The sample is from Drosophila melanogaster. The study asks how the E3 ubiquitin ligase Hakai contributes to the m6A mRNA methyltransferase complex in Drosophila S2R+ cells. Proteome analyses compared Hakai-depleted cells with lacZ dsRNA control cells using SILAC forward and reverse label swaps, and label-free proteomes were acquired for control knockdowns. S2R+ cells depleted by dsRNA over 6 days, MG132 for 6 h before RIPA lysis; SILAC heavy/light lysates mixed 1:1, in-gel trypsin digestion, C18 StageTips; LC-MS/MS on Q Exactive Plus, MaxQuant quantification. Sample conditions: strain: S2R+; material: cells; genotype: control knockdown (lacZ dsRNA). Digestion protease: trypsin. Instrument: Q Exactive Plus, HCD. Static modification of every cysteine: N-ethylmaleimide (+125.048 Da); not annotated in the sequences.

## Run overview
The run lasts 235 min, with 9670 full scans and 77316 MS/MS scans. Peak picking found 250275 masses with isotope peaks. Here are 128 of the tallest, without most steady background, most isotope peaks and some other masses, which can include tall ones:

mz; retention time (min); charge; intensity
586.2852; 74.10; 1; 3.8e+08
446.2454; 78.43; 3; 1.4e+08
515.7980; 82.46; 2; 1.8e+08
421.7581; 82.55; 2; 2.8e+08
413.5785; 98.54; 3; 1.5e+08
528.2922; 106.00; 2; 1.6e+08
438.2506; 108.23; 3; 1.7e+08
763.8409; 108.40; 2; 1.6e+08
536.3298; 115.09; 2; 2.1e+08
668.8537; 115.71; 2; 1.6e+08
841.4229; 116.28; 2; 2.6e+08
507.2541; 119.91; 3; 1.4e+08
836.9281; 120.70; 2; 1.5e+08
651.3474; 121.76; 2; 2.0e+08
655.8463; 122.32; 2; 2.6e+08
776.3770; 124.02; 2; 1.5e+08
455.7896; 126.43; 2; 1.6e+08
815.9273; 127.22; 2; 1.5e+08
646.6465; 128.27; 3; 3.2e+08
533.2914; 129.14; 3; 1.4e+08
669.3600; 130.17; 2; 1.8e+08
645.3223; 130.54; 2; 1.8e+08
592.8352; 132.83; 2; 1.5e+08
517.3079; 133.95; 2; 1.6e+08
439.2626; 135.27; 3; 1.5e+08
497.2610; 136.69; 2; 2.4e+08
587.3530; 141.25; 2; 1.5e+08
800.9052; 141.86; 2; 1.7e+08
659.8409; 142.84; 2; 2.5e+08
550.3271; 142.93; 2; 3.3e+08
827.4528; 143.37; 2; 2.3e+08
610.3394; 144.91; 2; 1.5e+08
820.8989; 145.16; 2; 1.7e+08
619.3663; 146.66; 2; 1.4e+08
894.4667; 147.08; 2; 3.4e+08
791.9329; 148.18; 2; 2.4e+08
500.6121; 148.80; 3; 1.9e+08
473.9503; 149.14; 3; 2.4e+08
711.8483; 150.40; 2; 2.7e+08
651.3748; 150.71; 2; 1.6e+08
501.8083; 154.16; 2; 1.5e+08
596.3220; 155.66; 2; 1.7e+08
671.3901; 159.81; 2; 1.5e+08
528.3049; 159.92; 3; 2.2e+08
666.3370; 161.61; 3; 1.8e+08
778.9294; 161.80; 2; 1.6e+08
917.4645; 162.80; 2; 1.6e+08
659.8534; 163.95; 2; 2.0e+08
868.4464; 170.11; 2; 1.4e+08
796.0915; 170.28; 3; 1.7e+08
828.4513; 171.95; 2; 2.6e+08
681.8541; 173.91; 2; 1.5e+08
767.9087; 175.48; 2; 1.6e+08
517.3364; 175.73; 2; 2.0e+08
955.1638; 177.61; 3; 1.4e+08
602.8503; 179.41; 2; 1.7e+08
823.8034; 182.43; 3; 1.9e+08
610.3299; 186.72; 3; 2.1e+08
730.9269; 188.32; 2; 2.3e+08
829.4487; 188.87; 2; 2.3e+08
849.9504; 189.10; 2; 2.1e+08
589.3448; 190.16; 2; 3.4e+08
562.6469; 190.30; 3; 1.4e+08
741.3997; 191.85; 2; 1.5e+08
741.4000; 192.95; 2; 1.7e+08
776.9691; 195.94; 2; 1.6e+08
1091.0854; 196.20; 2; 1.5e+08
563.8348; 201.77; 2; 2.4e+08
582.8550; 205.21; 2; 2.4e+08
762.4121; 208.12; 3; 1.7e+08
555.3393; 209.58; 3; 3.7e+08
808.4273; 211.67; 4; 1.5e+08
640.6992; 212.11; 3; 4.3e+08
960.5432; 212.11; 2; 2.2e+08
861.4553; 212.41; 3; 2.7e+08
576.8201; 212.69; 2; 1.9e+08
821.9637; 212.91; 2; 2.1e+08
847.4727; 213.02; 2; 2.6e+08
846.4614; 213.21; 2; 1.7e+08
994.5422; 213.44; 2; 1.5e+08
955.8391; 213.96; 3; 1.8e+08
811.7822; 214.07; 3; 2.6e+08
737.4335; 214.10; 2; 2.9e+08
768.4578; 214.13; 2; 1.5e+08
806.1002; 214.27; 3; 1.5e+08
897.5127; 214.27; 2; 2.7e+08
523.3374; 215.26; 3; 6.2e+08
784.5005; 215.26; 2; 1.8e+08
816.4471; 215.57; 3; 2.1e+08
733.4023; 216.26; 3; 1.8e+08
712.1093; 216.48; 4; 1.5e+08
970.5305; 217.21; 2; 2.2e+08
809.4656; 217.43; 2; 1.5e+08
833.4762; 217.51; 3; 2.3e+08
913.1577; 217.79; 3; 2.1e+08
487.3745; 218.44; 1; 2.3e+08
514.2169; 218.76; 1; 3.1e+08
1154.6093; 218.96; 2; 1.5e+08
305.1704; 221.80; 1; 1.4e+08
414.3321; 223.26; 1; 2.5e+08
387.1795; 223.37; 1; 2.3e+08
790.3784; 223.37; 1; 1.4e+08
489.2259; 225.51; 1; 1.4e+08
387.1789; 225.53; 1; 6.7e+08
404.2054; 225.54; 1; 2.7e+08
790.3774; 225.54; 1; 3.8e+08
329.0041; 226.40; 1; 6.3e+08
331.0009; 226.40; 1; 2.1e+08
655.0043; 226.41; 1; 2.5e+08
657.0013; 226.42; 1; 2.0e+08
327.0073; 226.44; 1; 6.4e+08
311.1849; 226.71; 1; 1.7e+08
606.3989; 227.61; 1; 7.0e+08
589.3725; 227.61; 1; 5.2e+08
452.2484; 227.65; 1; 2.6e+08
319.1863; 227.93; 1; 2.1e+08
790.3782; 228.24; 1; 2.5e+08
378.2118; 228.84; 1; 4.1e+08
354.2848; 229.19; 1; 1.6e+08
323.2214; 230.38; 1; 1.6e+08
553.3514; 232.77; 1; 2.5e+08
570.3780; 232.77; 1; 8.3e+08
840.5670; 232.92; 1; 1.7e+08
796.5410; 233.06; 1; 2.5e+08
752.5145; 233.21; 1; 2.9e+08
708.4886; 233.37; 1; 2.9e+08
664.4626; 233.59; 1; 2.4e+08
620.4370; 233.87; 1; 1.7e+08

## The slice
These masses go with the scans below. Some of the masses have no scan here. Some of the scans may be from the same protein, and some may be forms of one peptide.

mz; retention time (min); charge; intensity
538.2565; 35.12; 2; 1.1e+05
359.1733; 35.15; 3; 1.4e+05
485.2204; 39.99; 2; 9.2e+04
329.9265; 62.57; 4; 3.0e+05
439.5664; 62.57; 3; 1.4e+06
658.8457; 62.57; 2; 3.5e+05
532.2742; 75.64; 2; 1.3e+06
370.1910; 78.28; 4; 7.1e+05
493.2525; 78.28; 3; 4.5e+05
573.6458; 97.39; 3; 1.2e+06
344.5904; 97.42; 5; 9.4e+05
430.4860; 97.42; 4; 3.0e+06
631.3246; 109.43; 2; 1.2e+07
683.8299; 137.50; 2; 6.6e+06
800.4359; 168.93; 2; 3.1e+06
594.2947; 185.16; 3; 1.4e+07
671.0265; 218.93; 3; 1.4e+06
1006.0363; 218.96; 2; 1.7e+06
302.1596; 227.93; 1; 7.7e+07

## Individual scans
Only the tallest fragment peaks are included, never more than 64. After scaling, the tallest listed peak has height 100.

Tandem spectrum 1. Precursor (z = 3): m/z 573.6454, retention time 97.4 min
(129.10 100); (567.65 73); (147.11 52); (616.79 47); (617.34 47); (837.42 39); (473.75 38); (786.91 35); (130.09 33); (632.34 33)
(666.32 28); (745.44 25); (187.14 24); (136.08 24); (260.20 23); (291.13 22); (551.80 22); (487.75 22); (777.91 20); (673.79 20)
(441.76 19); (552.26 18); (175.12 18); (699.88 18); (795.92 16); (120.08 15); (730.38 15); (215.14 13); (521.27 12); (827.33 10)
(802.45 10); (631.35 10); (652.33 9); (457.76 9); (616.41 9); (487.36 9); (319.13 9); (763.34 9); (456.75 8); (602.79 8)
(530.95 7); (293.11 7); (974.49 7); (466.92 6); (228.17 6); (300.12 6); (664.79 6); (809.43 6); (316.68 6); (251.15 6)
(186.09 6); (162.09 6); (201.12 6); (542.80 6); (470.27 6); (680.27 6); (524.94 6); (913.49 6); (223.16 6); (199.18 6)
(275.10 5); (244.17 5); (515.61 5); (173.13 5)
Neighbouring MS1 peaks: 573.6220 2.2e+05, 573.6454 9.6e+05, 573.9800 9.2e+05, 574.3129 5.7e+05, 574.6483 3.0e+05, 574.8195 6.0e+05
Peak annotations: y1-H2O 129.10, p-H2O^3 567.65, y1 147.11, b10^2 616.79, b5 617.34, b7 837.42, b13^2 786.91, y1-NH3 130.09, b11^2 666.32, y6 745.44, imm(Y) 136.08, y2 260.20, y9^2 551.80, b8^2 487.75, b13-H2O^2 777.91, y7^2 441.76, b9^2 552.26, imm(F) 120.08, b12^2 730.38, y5 616.41, y4 487.36, b8 974.49, int(VK) 228.17, a7 809.43, y9-H2O^2 542.80, y8^2 470.27
Call: VFRVDYGHEEVKLK (0.99)
From: Glutamate synthase [NADH] (Glts, M9NFH8)

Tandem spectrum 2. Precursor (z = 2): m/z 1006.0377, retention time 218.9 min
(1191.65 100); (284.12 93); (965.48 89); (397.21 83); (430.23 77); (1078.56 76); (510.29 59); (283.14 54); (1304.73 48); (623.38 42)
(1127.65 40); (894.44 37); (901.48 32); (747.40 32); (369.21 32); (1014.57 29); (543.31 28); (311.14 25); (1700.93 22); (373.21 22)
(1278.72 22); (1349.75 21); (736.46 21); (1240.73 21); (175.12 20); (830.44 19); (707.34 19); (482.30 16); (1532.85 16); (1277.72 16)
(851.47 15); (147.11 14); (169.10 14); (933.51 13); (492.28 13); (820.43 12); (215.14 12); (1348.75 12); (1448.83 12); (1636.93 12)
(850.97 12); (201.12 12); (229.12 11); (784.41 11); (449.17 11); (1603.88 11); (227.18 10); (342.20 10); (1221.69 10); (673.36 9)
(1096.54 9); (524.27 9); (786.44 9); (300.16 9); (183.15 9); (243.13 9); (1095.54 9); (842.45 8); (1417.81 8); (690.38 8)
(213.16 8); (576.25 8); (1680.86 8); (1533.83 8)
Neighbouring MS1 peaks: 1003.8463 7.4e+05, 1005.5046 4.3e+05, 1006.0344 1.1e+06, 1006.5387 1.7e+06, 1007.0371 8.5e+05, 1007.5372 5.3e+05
Peak annotations: y11 1191.65, int(PAD) 284.12, y9 965.48, int(PADL) 397.21, y4 430.23, y10 1078.56, int(PADLI) 510.29, a2 283.14, y12 1304.73, int(PADLIL) 623.38, y11-CH4SO 1127.65, y8 894.44, y9-CH4SO 901.48, y7 747.40, y10-CH4SO 1014.57, y5 543.31, b2 311.14, y16 1700.93, y3 373.21, y12-CH4SO 1240.73, y8-CH4SO 830.44, b6 707.34, y14 1532.85, y16^2 isotope 851.47, y1 147.11, int(PA) 169.10, b8 933.51, b7 820.43, y16-CH4SO 1636.93, y16^2 850.97, int(DL-CO) 201.12, int(DL) 229.12, y15 1603.88, int(LI) 227.18, int(DLI) 342.20, y6-NH3 673.36, int(ADL) 300.16, y16-NH3^2 842.45, y13 1417.81, y6 690.38, b5-H2O 576.25
Call: YFPADLILLAM[+15.9949]GFLGPEK (0.99)
From: Glutamate synthase [NADH] (Glts, M9NFH8)

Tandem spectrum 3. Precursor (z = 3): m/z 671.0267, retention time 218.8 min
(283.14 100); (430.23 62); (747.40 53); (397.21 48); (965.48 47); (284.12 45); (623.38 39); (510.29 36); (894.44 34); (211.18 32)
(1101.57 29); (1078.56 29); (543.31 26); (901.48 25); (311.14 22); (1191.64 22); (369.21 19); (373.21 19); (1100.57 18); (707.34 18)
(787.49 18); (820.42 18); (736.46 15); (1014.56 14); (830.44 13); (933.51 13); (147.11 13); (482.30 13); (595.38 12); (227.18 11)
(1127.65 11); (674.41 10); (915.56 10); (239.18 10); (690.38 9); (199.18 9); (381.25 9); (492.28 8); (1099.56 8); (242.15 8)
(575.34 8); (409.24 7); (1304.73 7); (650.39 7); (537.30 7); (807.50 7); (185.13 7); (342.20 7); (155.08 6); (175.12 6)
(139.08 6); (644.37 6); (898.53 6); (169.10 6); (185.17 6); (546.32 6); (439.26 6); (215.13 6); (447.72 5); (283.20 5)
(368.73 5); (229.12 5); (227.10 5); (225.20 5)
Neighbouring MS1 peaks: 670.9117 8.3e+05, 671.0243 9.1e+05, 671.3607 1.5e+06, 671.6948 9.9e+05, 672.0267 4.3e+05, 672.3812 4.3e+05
The same neutral mass as scan 2, in a different charge state and at about the same time. The peaks in common include scan 2's y5, y6, y7, y8, y9, y10, y11 and y12.
Peak annotations: a2 283.14, y4 430.23, y7 747.40, int(PADL) 397.21, y9 965.48, int(PAD) 284.12, int(PADLIL) 623.38, int(PADLI) 510.29, y8 894.44, y10 1078.56, y5 543.31, y9-CH4SO 901.48, b2 311.14, y11 1191.64, y3 373.21, b6 707.34, b7 820.42, y10-CH4SO 1014.56, y8-CH4SO 830.44, b8 933.51, y1 147.11, int(LI) 227.18, y11-CH4SO 1127.65, y6 690.38, int(LI-CO) 199.18, y12 1304.73, int(LA) 185.13, int(DLI) 342.20, int(GP) 155.08, int(PA) 169.10, y8^2 447.72, int(DL) 229.12, int(PE) 227.10
Call: YFPADLILLAM[+15.9949]GFLGPEK (0.99)
From: Glutamate synthase [NADH] (Glts, M9NFH8)

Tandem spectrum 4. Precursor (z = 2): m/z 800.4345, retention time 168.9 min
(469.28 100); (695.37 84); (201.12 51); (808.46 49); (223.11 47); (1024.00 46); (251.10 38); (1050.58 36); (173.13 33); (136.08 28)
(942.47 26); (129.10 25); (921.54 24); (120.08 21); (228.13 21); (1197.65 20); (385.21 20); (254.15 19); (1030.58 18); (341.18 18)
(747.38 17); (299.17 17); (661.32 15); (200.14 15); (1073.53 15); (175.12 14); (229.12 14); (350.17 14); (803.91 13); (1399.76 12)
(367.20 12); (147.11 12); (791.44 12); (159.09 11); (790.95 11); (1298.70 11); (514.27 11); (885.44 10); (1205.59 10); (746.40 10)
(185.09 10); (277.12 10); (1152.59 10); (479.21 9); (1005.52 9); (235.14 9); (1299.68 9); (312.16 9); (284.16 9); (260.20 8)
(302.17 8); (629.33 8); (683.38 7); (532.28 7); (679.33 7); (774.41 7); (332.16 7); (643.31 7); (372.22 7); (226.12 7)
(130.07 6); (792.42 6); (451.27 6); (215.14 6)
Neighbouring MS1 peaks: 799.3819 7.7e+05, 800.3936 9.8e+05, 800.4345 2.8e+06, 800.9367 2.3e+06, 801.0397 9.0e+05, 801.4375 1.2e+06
Peak annotations: y4 469.28, y6 695.37, b2 201.12, y7 808.46, y9 1050.58, a2 173.13, y1-H2O 129.10, y8 921.54, imm(F) 120.08, y10 1197.65, b4-H2O 385.21, b6-H2O 661.32, int(TTF) 350.17, y12 1399.76, y1 147.11, y11 1298.70, int(FE) 277.12, int(TTFE) 479.21, b3-H2O 284.16, b3 302.17, b5-H2O 532.28, b6 679.33, b7-H2O 774.41, int(TTF-H2O) 332.16, y3 372.22, int(PQ) 226.12, b7 792.42, y4-H2O 451.27, int(IT) 215.14
Call: SITTFEILPEPPQK (0.99)
From: Glutamate synthase [NADH] (Glts, M9NFH8)

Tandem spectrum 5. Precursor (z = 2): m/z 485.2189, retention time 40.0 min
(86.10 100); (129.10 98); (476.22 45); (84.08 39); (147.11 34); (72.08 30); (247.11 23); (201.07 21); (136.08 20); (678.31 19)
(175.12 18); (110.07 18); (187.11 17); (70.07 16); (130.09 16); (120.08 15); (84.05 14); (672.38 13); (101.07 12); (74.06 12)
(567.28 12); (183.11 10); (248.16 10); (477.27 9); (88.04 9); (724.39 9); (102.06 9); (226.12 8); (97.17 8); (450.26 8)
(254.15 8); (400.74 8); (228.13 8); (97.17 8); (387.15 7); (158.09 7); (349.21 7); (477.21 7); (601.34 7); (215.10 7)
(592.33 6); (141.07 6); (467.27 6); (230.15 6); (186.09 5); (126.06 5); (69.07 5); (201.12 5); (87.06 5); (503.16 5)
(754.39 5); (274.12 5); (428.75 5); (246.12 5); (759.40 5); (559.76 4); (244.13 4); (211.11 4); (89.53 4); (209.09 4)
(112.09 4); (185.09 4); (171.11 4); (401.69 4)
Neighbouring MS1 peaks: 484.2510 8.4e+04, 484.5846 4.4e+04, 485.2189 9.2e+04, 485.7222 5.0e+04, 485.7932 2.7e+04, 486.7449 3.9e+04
Peak annotations: y1-H2O 129.10, p-H2O^2 476.22, imm(K-NH3) 84.08, y1 147.11, imm(Y) 136.08, y5 678.31, y1-NH3 130.09, imm(Q-NH3) 84.05, a1 101.07, imm(T) 74.06, y2 248.16, y4 450.26, y3 349.21, y2-H2O 230.15, b3-NH3 503.16, b2-H2O 274.12
Call: QYCTTTK (0.99)
From: Glutamate synthase [NADH] (Glts, M9NFH8)

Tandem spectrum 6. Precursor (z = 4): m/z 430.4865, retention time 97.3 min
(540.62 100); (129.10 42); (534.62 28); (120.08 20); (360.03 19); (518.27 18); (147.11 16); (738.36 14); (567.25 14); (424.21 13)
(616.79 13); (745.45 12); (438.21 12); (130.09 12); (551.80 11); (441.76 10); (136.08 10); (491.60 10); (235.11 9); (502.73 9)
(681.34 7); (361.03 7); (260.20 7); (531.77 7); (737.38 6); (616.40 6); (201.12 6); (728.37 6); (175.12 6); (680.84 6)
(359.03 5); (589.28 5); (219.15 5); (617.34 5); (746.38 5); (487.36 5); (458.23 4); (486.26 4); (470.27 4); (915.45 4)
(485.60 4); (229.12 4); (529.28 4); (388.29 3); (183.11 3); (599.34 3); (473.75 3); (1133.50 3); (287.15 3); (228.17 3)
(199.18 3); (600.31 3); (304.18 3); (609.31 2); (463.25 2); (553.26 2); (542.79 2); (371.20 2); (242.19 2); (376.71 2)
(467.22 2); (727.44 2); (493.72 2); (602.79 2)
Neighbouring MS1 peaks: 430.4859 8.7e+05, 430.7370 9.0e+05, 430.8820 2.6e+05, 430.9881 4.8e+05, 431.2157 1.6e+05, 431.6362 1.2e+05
The same neutral mass as scan 1, in a different charge state and at about the same time. The peaks in common include scan 1's y1, y2, y4, y5, y6, y7^2, y8^2 and y9^2.
Peak annotations: y13^3 540.62, y1-H2O 129.10, imm(F) 120.08, int(FRVD) 518.27, y1 147.11, b10^2 616.79, y6 745.45, y1-NH3 130.09, y9^2 551.80, y7^2 441.76, imm(Y) 136.08, y12^3 491.60, y2 260.20, y5 616.40, int(EV-CO) 201.12, a2 219.15, b5 617.34, y4 487.36, int(EEVK) 486.26, y8^2 470.27, int(EV) 229.12, y3 388.29, int(VK) 228.17, b5-NH3 600.31, int(FR) 304.18, y10^2 609.31, y9-H2O^2 542.79, int(RVD) 371.20, y2-H2O 242.19, y6-H2O 727.44
Call: VFRVDYGHEEVKLK (0.99)
From: Glutamate synthase [NADH] (Glts, M9NFH8)

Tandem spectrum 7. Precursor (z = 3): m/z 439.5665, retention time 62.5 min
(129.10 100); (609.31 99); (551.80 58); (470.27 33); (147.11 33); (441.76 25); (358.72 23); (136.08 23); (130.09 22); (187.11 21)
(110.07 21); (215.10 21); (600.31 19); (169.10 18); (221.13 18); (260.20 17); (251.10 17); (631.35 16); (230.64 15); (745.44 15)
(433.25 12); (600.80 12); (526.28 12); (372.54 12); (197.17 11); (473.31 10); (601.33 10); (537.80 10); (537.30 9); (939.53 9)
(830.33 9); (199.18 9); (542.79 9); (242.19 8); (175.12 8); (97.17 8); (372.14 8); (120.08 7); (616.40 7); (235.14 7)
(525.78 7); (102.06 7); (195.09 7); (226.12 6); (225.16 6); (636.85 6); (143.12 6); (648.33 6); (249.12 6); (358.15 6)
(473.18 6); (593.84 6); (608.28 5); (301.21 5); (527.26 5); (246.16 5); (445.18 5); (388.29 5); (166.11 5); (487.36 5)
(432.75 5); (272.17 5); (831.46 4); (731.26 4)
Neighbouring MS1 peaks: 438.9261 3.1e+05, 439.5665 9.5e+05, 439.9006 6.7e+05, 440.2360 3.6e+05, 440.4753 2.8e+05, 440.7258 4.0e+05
Compared with scan 1, this peptide measures about 402.24 Da lighter. Shared peaks include scan 1's y1, y2, y4, y5, y6, y7^2, y8^2 and y9^2. Moved by the same mass: that scan's b5 to 215.10 (b2 here).
Peak annotations: y1-H2O 129.10, y10^2 609.31, y9^2 551.80, y8^2 470.27, y1 147.11, y7^2 441.76, imm(Y) 136.08, y1-NH3 130.09, a2 187.11, imm(H) 110.07, b2 215.10, y10-H2O^2 600.31, y2 260.20, y6 745.44, y10-NH3^2 600.80, y8 939.53, b7 830.33, y9-H2O^2 542.79, y2-H2O 242.19, y5 616.40, imm(E) 102.06, int(GH) 195.09, int(YGH) 358.15, int(DYGH) 473.18, y3 388.29, y4 487.36, y7-H2O^2 432.75
Call: VDYGHEEVKLK (0.99)
From: Glutamate synthase [NADH] (Glts, M9NFH8)

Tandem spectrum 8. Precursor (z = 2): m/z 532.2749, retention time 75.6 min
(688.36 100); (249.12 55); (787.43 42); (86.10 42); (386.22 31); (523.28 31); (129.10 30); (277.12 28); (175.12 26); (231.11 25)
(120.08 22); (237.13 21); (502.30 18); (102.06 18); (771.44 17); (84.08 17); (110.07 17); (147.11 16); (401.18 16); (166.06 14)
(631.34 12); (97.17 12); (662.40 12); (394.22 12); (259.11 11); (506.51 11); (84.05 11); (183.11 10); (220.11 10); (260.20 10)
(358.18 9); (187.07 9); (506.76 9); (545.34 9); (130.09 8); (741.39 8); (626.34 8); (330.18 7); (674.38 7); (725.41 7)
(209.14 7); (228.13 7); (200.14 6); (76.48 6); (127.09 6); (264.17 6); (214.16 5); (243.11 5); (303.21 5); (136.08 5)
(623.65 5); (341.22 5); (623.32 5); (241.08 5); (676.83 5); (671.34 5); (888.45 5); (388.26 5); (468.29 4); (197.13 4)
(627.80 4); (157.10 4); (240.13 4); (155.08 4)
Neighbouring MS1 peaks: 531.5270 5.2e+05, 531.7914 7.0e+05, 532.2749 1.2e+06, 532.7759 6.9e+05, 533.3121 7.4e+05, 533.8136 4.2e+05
Peak annotations: y7 688.36, a2 249.12, y8 787.43, imm(L/I) 86.10, y1-H2O 129.10, b2 277.12, imm(F) 120.08, y5 502.30, a1 102.06, imm(K-NH3) 84.08, y1 147.11, y6 631.34, y8^2 394.22, b2-H2O 259.11, imm(E-H2O) 84.05, y2 260.20, b3-H2O 358.18, int(GE) 187.07, y1-NH3 130.09, int(NGA) 243.11, y7-NH3 671.34, y4 388.26, int(VG) 157.10
Call: EFVGENGAIK (0.99)
From: Glutamate synthase [NADH] (Glts, M9NFH8)

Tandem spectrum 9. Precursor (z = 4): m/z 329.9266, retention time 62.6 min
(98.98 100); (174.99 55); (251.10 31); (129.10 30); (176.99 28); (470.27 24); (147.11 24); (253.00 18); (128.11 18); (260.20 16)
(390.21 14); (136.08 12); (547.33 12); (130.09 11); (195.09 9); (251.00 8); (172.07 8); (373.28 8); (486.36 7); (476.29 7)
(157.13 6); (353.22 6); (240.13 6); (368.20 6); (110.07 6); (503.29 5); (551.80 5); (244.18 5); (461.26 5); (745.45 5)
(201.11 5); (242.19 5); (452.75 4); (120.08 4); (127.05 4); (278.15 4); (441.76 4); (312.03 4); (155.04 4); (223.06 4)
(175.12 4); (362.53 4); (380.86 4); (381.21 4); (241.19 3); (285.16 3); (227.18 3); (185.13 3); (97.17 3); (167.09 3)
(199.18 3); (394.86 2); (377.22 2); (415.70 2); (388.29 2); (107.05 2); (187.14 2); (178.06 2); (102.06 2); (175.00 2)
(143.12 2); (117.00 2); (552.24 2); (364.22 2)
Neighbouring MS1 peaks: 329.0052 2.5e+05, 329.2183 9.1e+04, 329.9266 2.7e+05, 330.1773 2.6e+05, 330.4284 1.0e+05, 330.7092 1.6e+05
Same neutral mass as scan 7, at another charge and at about the same time. Recurring here: that scan's y1, y2, y3, y6, y7^2, y8^2 and y9^2.
Peak annotations: y1-H2O 129.10, y8^2 470.27, y1 147.11, y2 260.20, imm(Y) 136.08, y1-NH3 130.09, y9^3 368.20, imm(H) 110.07, y9^2 551.80, y4^2 244.18, y8-H2O^2 461.26, y6 745.45, y2-H2O 242.19, y7^2 441.76, y3 388.29, imm(E) 102.06, y6-H2O^2 364.22
Call: VDYGHEEVKLK (0.99)
From: Glutamate synthase [NADH] (Glts, M9NFH8)

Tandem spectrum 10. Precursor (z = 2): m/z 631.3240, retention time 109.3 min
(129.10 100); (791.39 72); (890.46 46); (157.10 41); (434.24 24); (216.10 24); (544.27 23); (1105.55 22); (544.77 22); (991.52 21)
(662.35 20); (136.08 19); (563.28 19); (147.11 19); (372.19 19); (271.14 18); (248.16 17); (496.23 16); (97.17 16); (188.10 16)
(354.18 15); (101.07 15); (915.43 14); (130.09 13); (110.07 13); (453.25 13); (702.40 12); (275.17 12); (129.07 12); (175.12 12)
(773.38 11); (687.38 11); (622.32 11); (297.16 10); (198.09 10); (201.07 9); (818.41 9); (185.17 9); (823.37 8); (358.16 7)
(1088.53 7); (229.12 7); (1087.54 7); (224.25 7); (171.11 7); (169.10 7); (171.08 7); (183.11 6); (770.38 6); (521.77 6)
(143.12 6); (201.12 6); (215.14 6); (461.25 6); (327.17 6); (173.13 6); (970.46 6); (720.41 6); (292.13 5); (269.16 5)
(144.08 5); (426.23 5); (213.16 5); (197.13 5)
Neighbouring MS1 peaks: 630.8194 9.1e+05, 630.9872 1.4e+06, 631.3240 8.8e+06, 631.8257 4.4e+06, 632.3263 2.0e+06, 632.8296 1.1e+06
Peak annotations: a2 129.10, y6 791.39, y7 890.46, b2 157.10, y3 434.24, int(NT) 216.10, y9-H2O^2 544.27, y9 1105.55, y9-NH3^2 544.77, y5 662.35, y4 563.28, y1 147.11, b4 372.19, b3 271.14, y2 248.16, int(NT-CO) 188.10, b4-H2O 354.18, y1-NH3 130.09, b5-H2O 453.25, y6-H2O 773.38, p-H2O^2 622.32, int(NT-H2O) 198.09, int(EVE) 358.16, y9-NH3 1088.53, int(VE) 229.12, y9-H2O 1087.54, int(TV-H2O) 183.11, int(TV) 201.12, int(TV-CO) 173.13
Call: GVNTVEVEWTK (0.99)
From: Glutamate synthase [NADH] (Glts, M9NFH8)

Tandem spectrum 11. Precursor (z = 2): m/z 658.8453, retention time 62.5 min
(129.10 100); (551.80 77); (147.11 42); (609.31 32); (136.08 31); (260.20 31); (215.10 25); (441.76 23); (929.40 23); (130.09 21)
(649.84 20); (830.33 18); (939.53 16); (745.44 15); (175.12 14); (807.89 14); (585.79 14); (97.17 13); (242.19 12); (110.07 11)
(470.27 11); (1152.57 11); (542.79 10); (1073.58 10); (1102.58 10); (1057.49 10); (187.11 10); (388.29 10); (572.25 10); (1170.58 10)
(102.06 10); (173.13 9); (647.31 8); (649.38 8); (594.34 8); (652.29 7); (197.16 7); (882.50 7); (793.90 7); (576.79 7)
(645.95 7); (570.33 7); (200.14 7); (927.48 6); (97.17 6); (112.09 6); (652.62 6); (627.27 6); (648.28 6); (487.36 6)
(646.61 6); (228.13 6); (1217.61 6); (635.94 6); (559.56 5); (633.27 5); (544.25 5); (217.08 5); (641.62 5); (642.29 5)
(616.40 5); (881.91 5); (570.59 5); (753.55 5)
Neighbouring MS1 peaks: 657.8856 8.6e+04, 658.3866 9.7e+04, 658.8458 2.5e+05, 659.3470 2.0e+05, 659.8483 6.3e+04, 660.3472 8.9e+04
Same neutral mass as scan 9, in a different charge state and at about the same time. The peaks in common include that scan's y1, y2, y3, y6, y7^2, y8^2 and y9^2.
Peak annotations: y1-H2O 129.10, y9^2 551.80, y1 147.11, y10^2 609.31, imm(Y) 136.08, y2 260.20, b2 215.10, y7^2 441.76, b8 929.40, y1-NH3 130.09, p-H2O^2 649.84, b7 830.33, y8 939.53, y6 745.44, b10^2 585.79, y2-H2O 242.19, imm(H) 110.07, y8^2 470.27, b10-H2O 1152.57, y9-H2O^2 542.79, y9 1102.58, b9 1057.49, a2 187.11, y3 388.29, b5 572.25, b10 1170.58, imm(E) 102.06, y7 882.50, b10-H2O^2 576.79, y4 487.36, y10 1217.61, a5 544.25, y5 616.40
Call: VDYGHEEVKLK (0.99)
From: Glutamate synthase [NADH] (Glts, M9NFH8)

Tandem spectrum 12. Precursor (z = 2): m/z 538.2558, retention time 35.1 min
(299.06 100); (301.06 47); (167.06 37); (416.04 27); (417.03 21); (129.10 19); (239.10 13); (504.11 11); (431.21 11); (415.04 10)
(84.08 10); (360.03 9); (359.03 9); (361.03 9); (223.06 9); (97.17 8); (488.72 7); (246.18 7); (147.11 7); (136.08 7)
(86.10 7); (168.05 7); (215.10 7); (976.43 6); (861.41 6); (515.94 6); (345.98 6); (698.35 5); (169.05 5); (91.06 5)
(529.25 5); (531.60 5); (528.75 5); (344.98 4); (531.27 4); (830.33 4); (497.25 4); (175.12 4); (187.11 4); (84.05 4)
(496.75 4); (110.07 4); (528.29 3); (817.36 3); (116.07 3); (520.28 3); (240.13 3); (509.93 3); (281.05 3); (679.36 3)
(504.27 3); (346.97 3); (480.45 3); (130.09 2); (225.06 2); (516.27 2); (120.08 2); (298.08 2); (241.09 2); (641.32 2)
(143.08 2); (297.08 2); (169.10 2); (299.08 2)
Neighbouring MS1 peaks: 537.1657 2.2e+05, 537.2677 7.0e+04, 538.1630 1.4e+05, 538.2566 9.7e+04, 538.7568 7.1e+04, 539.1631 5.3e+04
Against scan 11, the neutral mass is about 241.18 Da lighter. Shared peaks include that scan's b2, b7 and y1. Moved by the same mass: scan 11's y4 to 246.18 (y2 here), y6 to 504.27 (y4 here), y7 to 641.32 (y5 here), y8 to 698.35 (y6 here), y9 to 861.41 (y7 here).
Peak annotations: y1-H2O 129.10, y7^2 431.21, imm(K-NH3) 84.08, y8^2 488.72, y2 246.18, y1 147.11, imm(Y) 136.08, b2 215.10, y8 976.43, y7 861.41, y6 698.35, p-H2O^2 529.25, b7 830.33, a2 187.11, imm(E-H2O) 84.05, imm(H) 110.07, y4 504.27, y1-NH3 130.09, y5 641.32
Call: VDYGHEEVK (0.99)
From: Glutamate synthase [NADH] (Glts, M9NFH8)

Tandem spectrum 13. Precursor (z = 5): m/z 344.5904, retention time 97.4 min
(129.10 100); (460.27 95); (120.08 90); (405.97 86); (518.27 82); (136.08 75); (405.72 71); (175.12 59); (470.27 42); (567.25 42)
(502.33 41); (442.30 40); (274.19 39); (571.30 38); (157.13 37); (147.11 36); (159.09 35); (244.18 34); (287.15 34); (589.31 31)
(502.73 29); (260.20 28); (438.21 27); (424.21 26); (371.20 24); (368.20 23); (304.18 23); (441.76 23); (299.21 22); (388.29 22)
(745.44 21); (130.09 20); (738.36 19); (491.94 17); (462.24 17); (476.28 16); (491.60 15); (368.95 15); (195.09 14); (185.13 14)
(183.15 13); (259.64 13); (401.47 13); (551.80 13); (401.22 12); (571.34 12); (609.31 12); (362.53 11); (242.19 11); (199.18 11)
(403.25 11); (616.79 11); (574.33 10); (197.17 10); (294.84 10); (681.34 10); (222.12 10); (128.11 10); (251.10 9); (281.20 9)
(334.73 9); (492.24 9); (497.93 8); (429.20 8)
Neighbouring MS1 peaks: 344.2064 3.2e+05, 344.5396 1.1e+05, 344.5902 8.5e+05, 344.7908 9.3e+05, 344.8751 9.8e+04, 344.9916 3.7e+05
The same neutral mass as scan 1, in a different charge state and at about the same time. Shared peaks include scan 1's b10^2, y1, y2, y6, y7^2, y8^2 and y9^2.
Peak annotations: y1-H2O 129.10, imm(F) 120.08, int(FRVD) 518.27, imm(Y) 136.08, y8^2 470.27, y1 147.11, y4^2 244.18, y2 260.20, int(RVD) 371.20, y9^3 368.20, y7^2 441.76, y3 388.29, y6 745.44, y1-NH3 130.09, y12^3 isotope 491.94, y12^3 491.60, y9^2 551.80, y10^2 609.31, y2-H2O 242.19, b3 403.25, b10^2 616.79, y7^3 294.84
Call: VFRVDYGHEEVKLK (0.99)
From: Glutamate synthase [NADH] (Glts, M9NFH8)

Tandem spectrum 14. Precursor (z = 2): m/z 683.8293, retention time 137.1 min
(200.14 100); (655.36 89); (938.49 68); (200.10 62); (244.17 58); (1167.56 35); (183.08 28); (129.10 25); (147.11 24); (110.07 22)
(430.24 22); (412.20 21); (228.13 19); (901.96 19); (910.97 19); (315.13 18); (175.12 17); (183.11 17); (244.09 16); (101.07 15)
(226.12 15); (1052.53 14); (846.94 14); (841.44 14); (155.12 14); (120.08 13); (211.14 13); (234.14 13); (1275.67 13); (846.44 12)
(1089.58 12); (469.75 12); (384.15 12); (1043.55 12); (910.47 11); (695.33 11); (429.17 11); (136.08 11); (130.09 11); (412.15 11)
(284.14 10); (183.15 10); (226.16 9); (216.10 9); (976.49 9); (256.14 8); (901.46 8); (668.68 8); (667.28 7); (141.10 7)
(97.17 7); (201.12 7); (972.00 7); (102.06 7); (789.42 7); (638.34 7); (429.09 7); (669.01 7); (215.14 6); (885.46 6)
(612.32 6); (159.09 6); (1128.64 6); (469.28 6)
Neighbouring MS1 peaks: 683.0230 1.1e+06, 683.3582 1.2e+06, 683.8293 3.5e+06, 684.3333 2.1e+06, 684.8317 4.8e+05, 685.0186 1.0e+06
Peak annotations: y5 655.36, y7 938.49, b2 200.10, y2 244.17, y9 1167.56, b2-NH3 183.08, y1-H2O 129.10, y1 147.11, y3 430.24, int(WPQ) 412.20, b3 315.13, int(QD) 244.09, imm(Q) 101.07, int(PQ) 226.12, y8 1052.53, y6 841.44, y7^2 469.75, int(PWPQW) 695.33, b4 429.17, y1-NH3 130.09, b4-NH3 412.15, int(PW) 284.14, y2-H2O 226.16, int(QD-CO) 216.10, int(PW-CO) 256.14, imm(W) 159.09
Call: AQDNPWPQWPK (0.99)
From: Glutamate synthase [NADH] (Glts, M9NFH8)

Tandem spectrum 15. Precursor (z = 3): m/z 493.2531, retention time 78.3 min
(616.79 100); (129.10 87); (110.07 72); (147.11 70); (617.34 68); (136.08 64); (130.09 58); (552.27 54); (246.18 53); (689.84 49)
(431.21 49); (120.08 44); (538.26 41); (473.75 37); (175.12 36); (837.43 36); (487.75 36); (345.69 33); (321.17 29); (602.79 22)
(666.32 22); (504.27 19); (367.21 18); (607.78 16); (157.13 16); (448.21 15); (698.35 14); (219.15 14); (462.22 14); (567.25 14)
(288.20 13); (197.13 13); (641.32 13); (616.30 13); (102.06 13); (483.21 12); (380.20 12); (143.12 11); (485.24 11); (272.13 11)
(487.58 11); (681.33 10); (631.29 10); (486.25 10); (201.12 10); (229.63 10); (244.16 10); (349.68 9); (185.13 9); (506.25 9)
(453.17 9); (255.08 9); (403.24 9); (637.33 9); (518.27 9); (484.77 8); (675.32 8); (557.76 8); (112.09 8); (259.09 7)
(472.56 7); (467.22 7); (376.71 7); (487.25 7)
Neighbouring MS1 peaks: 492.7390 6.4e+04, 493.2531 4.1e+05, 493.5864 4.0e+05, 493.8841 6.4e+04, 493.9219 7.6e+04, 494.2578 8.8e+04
Against scan 1, the neutral mass is about 241.18 Da lighter. Recurring here: scan 1's b5, b7, b8^2, b9^2, b10^2, b11^2 and y1. Shifted by that mass, divided by the ion's charge: scan 1's y4 to 246.18 (y2 here), y6 to 504.27 (y4 here), y7^2 to 321.17 (y5^2 here), y8^2 to 349.68 (y6^2 here), y9^2 to 431.21 (y7^2 here).
Peak annotations: b10^2 616.79, y1-H2O 129.10, imm(H) 110.07, y1 147.11, b5 617.34, imm(Y) 136.08, y1-NH3 130.09, b9^2 552.27, y2 246.18, y11^2 689.84, y7^2 431.21, imm(F) 120.08, y9^2 538.26, b7 837.43, b8^2 487.75, y5^2 321.17, b11^2 666.32, y4 504.27, b10-H2O^2 607.78, y6 698.35, a2 219.15, y5 641.32, y10^2 616.30, imm(E) 102.06, p-NH3^3 487.58, y4-H2O 486.25, y6^2 349.68, int(GHEE) 453.17, b3 403.24, int(FRVD) 518.27, imm(R-NH3) 112.09, int(EE) 259.09, p-H2O^3 487.25
Call: VFRVDYGHEEVK (0.99)
From: Glutamate synthase [NADH] (Glts, M9NFH8)

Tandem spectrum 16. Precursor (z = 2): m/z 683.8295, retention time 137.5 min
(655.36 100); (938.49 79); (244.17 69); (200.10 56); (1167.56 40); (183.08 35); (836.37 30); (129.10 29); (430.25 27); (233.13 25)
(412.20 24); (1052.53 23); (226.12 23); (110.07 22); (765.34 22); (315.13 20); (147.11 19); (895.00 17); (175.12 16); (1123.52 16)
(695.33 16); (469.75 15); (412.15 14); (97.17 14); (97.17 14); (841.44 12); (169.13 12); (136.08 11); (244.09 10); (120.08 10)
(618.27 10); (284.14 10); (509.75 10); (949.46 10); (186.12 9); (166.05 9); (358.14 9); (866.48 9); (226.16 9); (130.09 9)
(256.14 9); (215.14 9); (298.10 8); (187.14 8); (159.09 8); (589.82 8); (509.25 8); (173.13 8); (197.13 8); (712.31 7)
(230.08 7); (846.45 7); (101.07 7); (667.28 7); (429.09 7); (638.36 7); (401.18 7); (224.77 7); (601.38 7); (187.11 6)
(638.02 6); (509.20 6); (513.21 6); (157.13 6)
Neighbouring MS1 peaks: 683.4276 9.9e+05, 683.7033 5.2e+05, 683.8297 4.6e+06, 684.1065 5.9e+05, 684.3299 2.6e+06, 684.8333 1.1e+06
The same precursor as scan 14 and at about the same time. The peaks in common include that scan's y2, y3, y5, y6, y7, y7^2, y8 and y9.
Peak annotations: y5 655.36, y7 938.49, y2 244.17, b2 200.10, y9 1167.56, b2-NH3 183.08, y1-H2O 129.10, y3 430.25, int(WPQ) 412.20, y8 1052.53, int(PQ) 226.12, b3 315.13, y1 147.11, int(PWPQW) 695.33, y7^2 469.75, b4-NH3 412.15, y6 841.44, int(QD) 244.09, int(PW) 284.14, int(QDN) 358.14, y2-H2O 226.16, y1-NH3 130.09, int(PW-CO) 256.14, b3-NH3 298.10, imm(W) 159.09, int(PWPQ) 509.25, b6 712.31, int(DN) 230.08, imm(Q) 101.07, b5-NH3 509.20, int(DNPW) 513.21
Call: AQDNPWPQWPK (0.99)
From: Glutamate synthase [NADH] (Glts, M9NFH8)

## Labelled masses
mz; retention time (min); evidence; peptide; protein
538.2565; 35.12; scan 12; VDYGHEEVK; Glts
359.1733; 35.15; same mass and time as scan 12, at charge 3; VDYGHEEVK; Glts
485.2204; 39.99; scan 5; QYCTTTK; Glts
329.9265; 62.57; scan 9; VDYGHEEVKLK; Glts
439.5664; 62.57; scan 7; VDYGHEEVKLK; Glts
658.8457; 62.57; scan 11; VDYGHEEVKLK; Glts
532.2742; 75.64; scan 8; EFVGENGAIK; Glts
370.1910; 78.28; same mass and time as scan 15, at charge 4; VFRVDYGHEEVK; Glts
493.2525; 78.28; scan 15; VFRVDYGHEEVK; Glts
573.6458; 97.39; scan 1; VFRVDYGHEEVKLK; Glts
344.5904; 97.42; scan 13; VFRVDYGHEEVKLK; Glts
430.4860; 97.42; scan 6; VFRVDYGHEEVKLK; Glts
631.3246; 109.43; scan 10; GVNTVEVEWTK; Glts
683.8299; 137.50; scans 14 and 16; AQDNPWPQWPK; Glts
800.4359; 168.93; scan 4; SITTFEILPEPPQK; Glts
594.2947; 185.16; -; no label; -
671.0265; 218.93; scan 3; YFPADLILLAM[+15.9949]GFLGPEK; Glts
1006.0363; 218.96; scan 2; YFPADLILLAM[+15.9949]GFLGPEK; Glts
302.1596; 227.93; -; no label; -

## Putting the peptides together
- Scans 1, 2, 3, 4, 5, 6, 7, 8, 9, 10, 11, 12, 13, 14, 15 and 16: 10 peptides of Glutamate synthase [NADH] (Glts, M9NFH8). These scans cover residues 1930-1943, 1945-1969, 1976-2003 and 2020-2037 of its 2115 residues.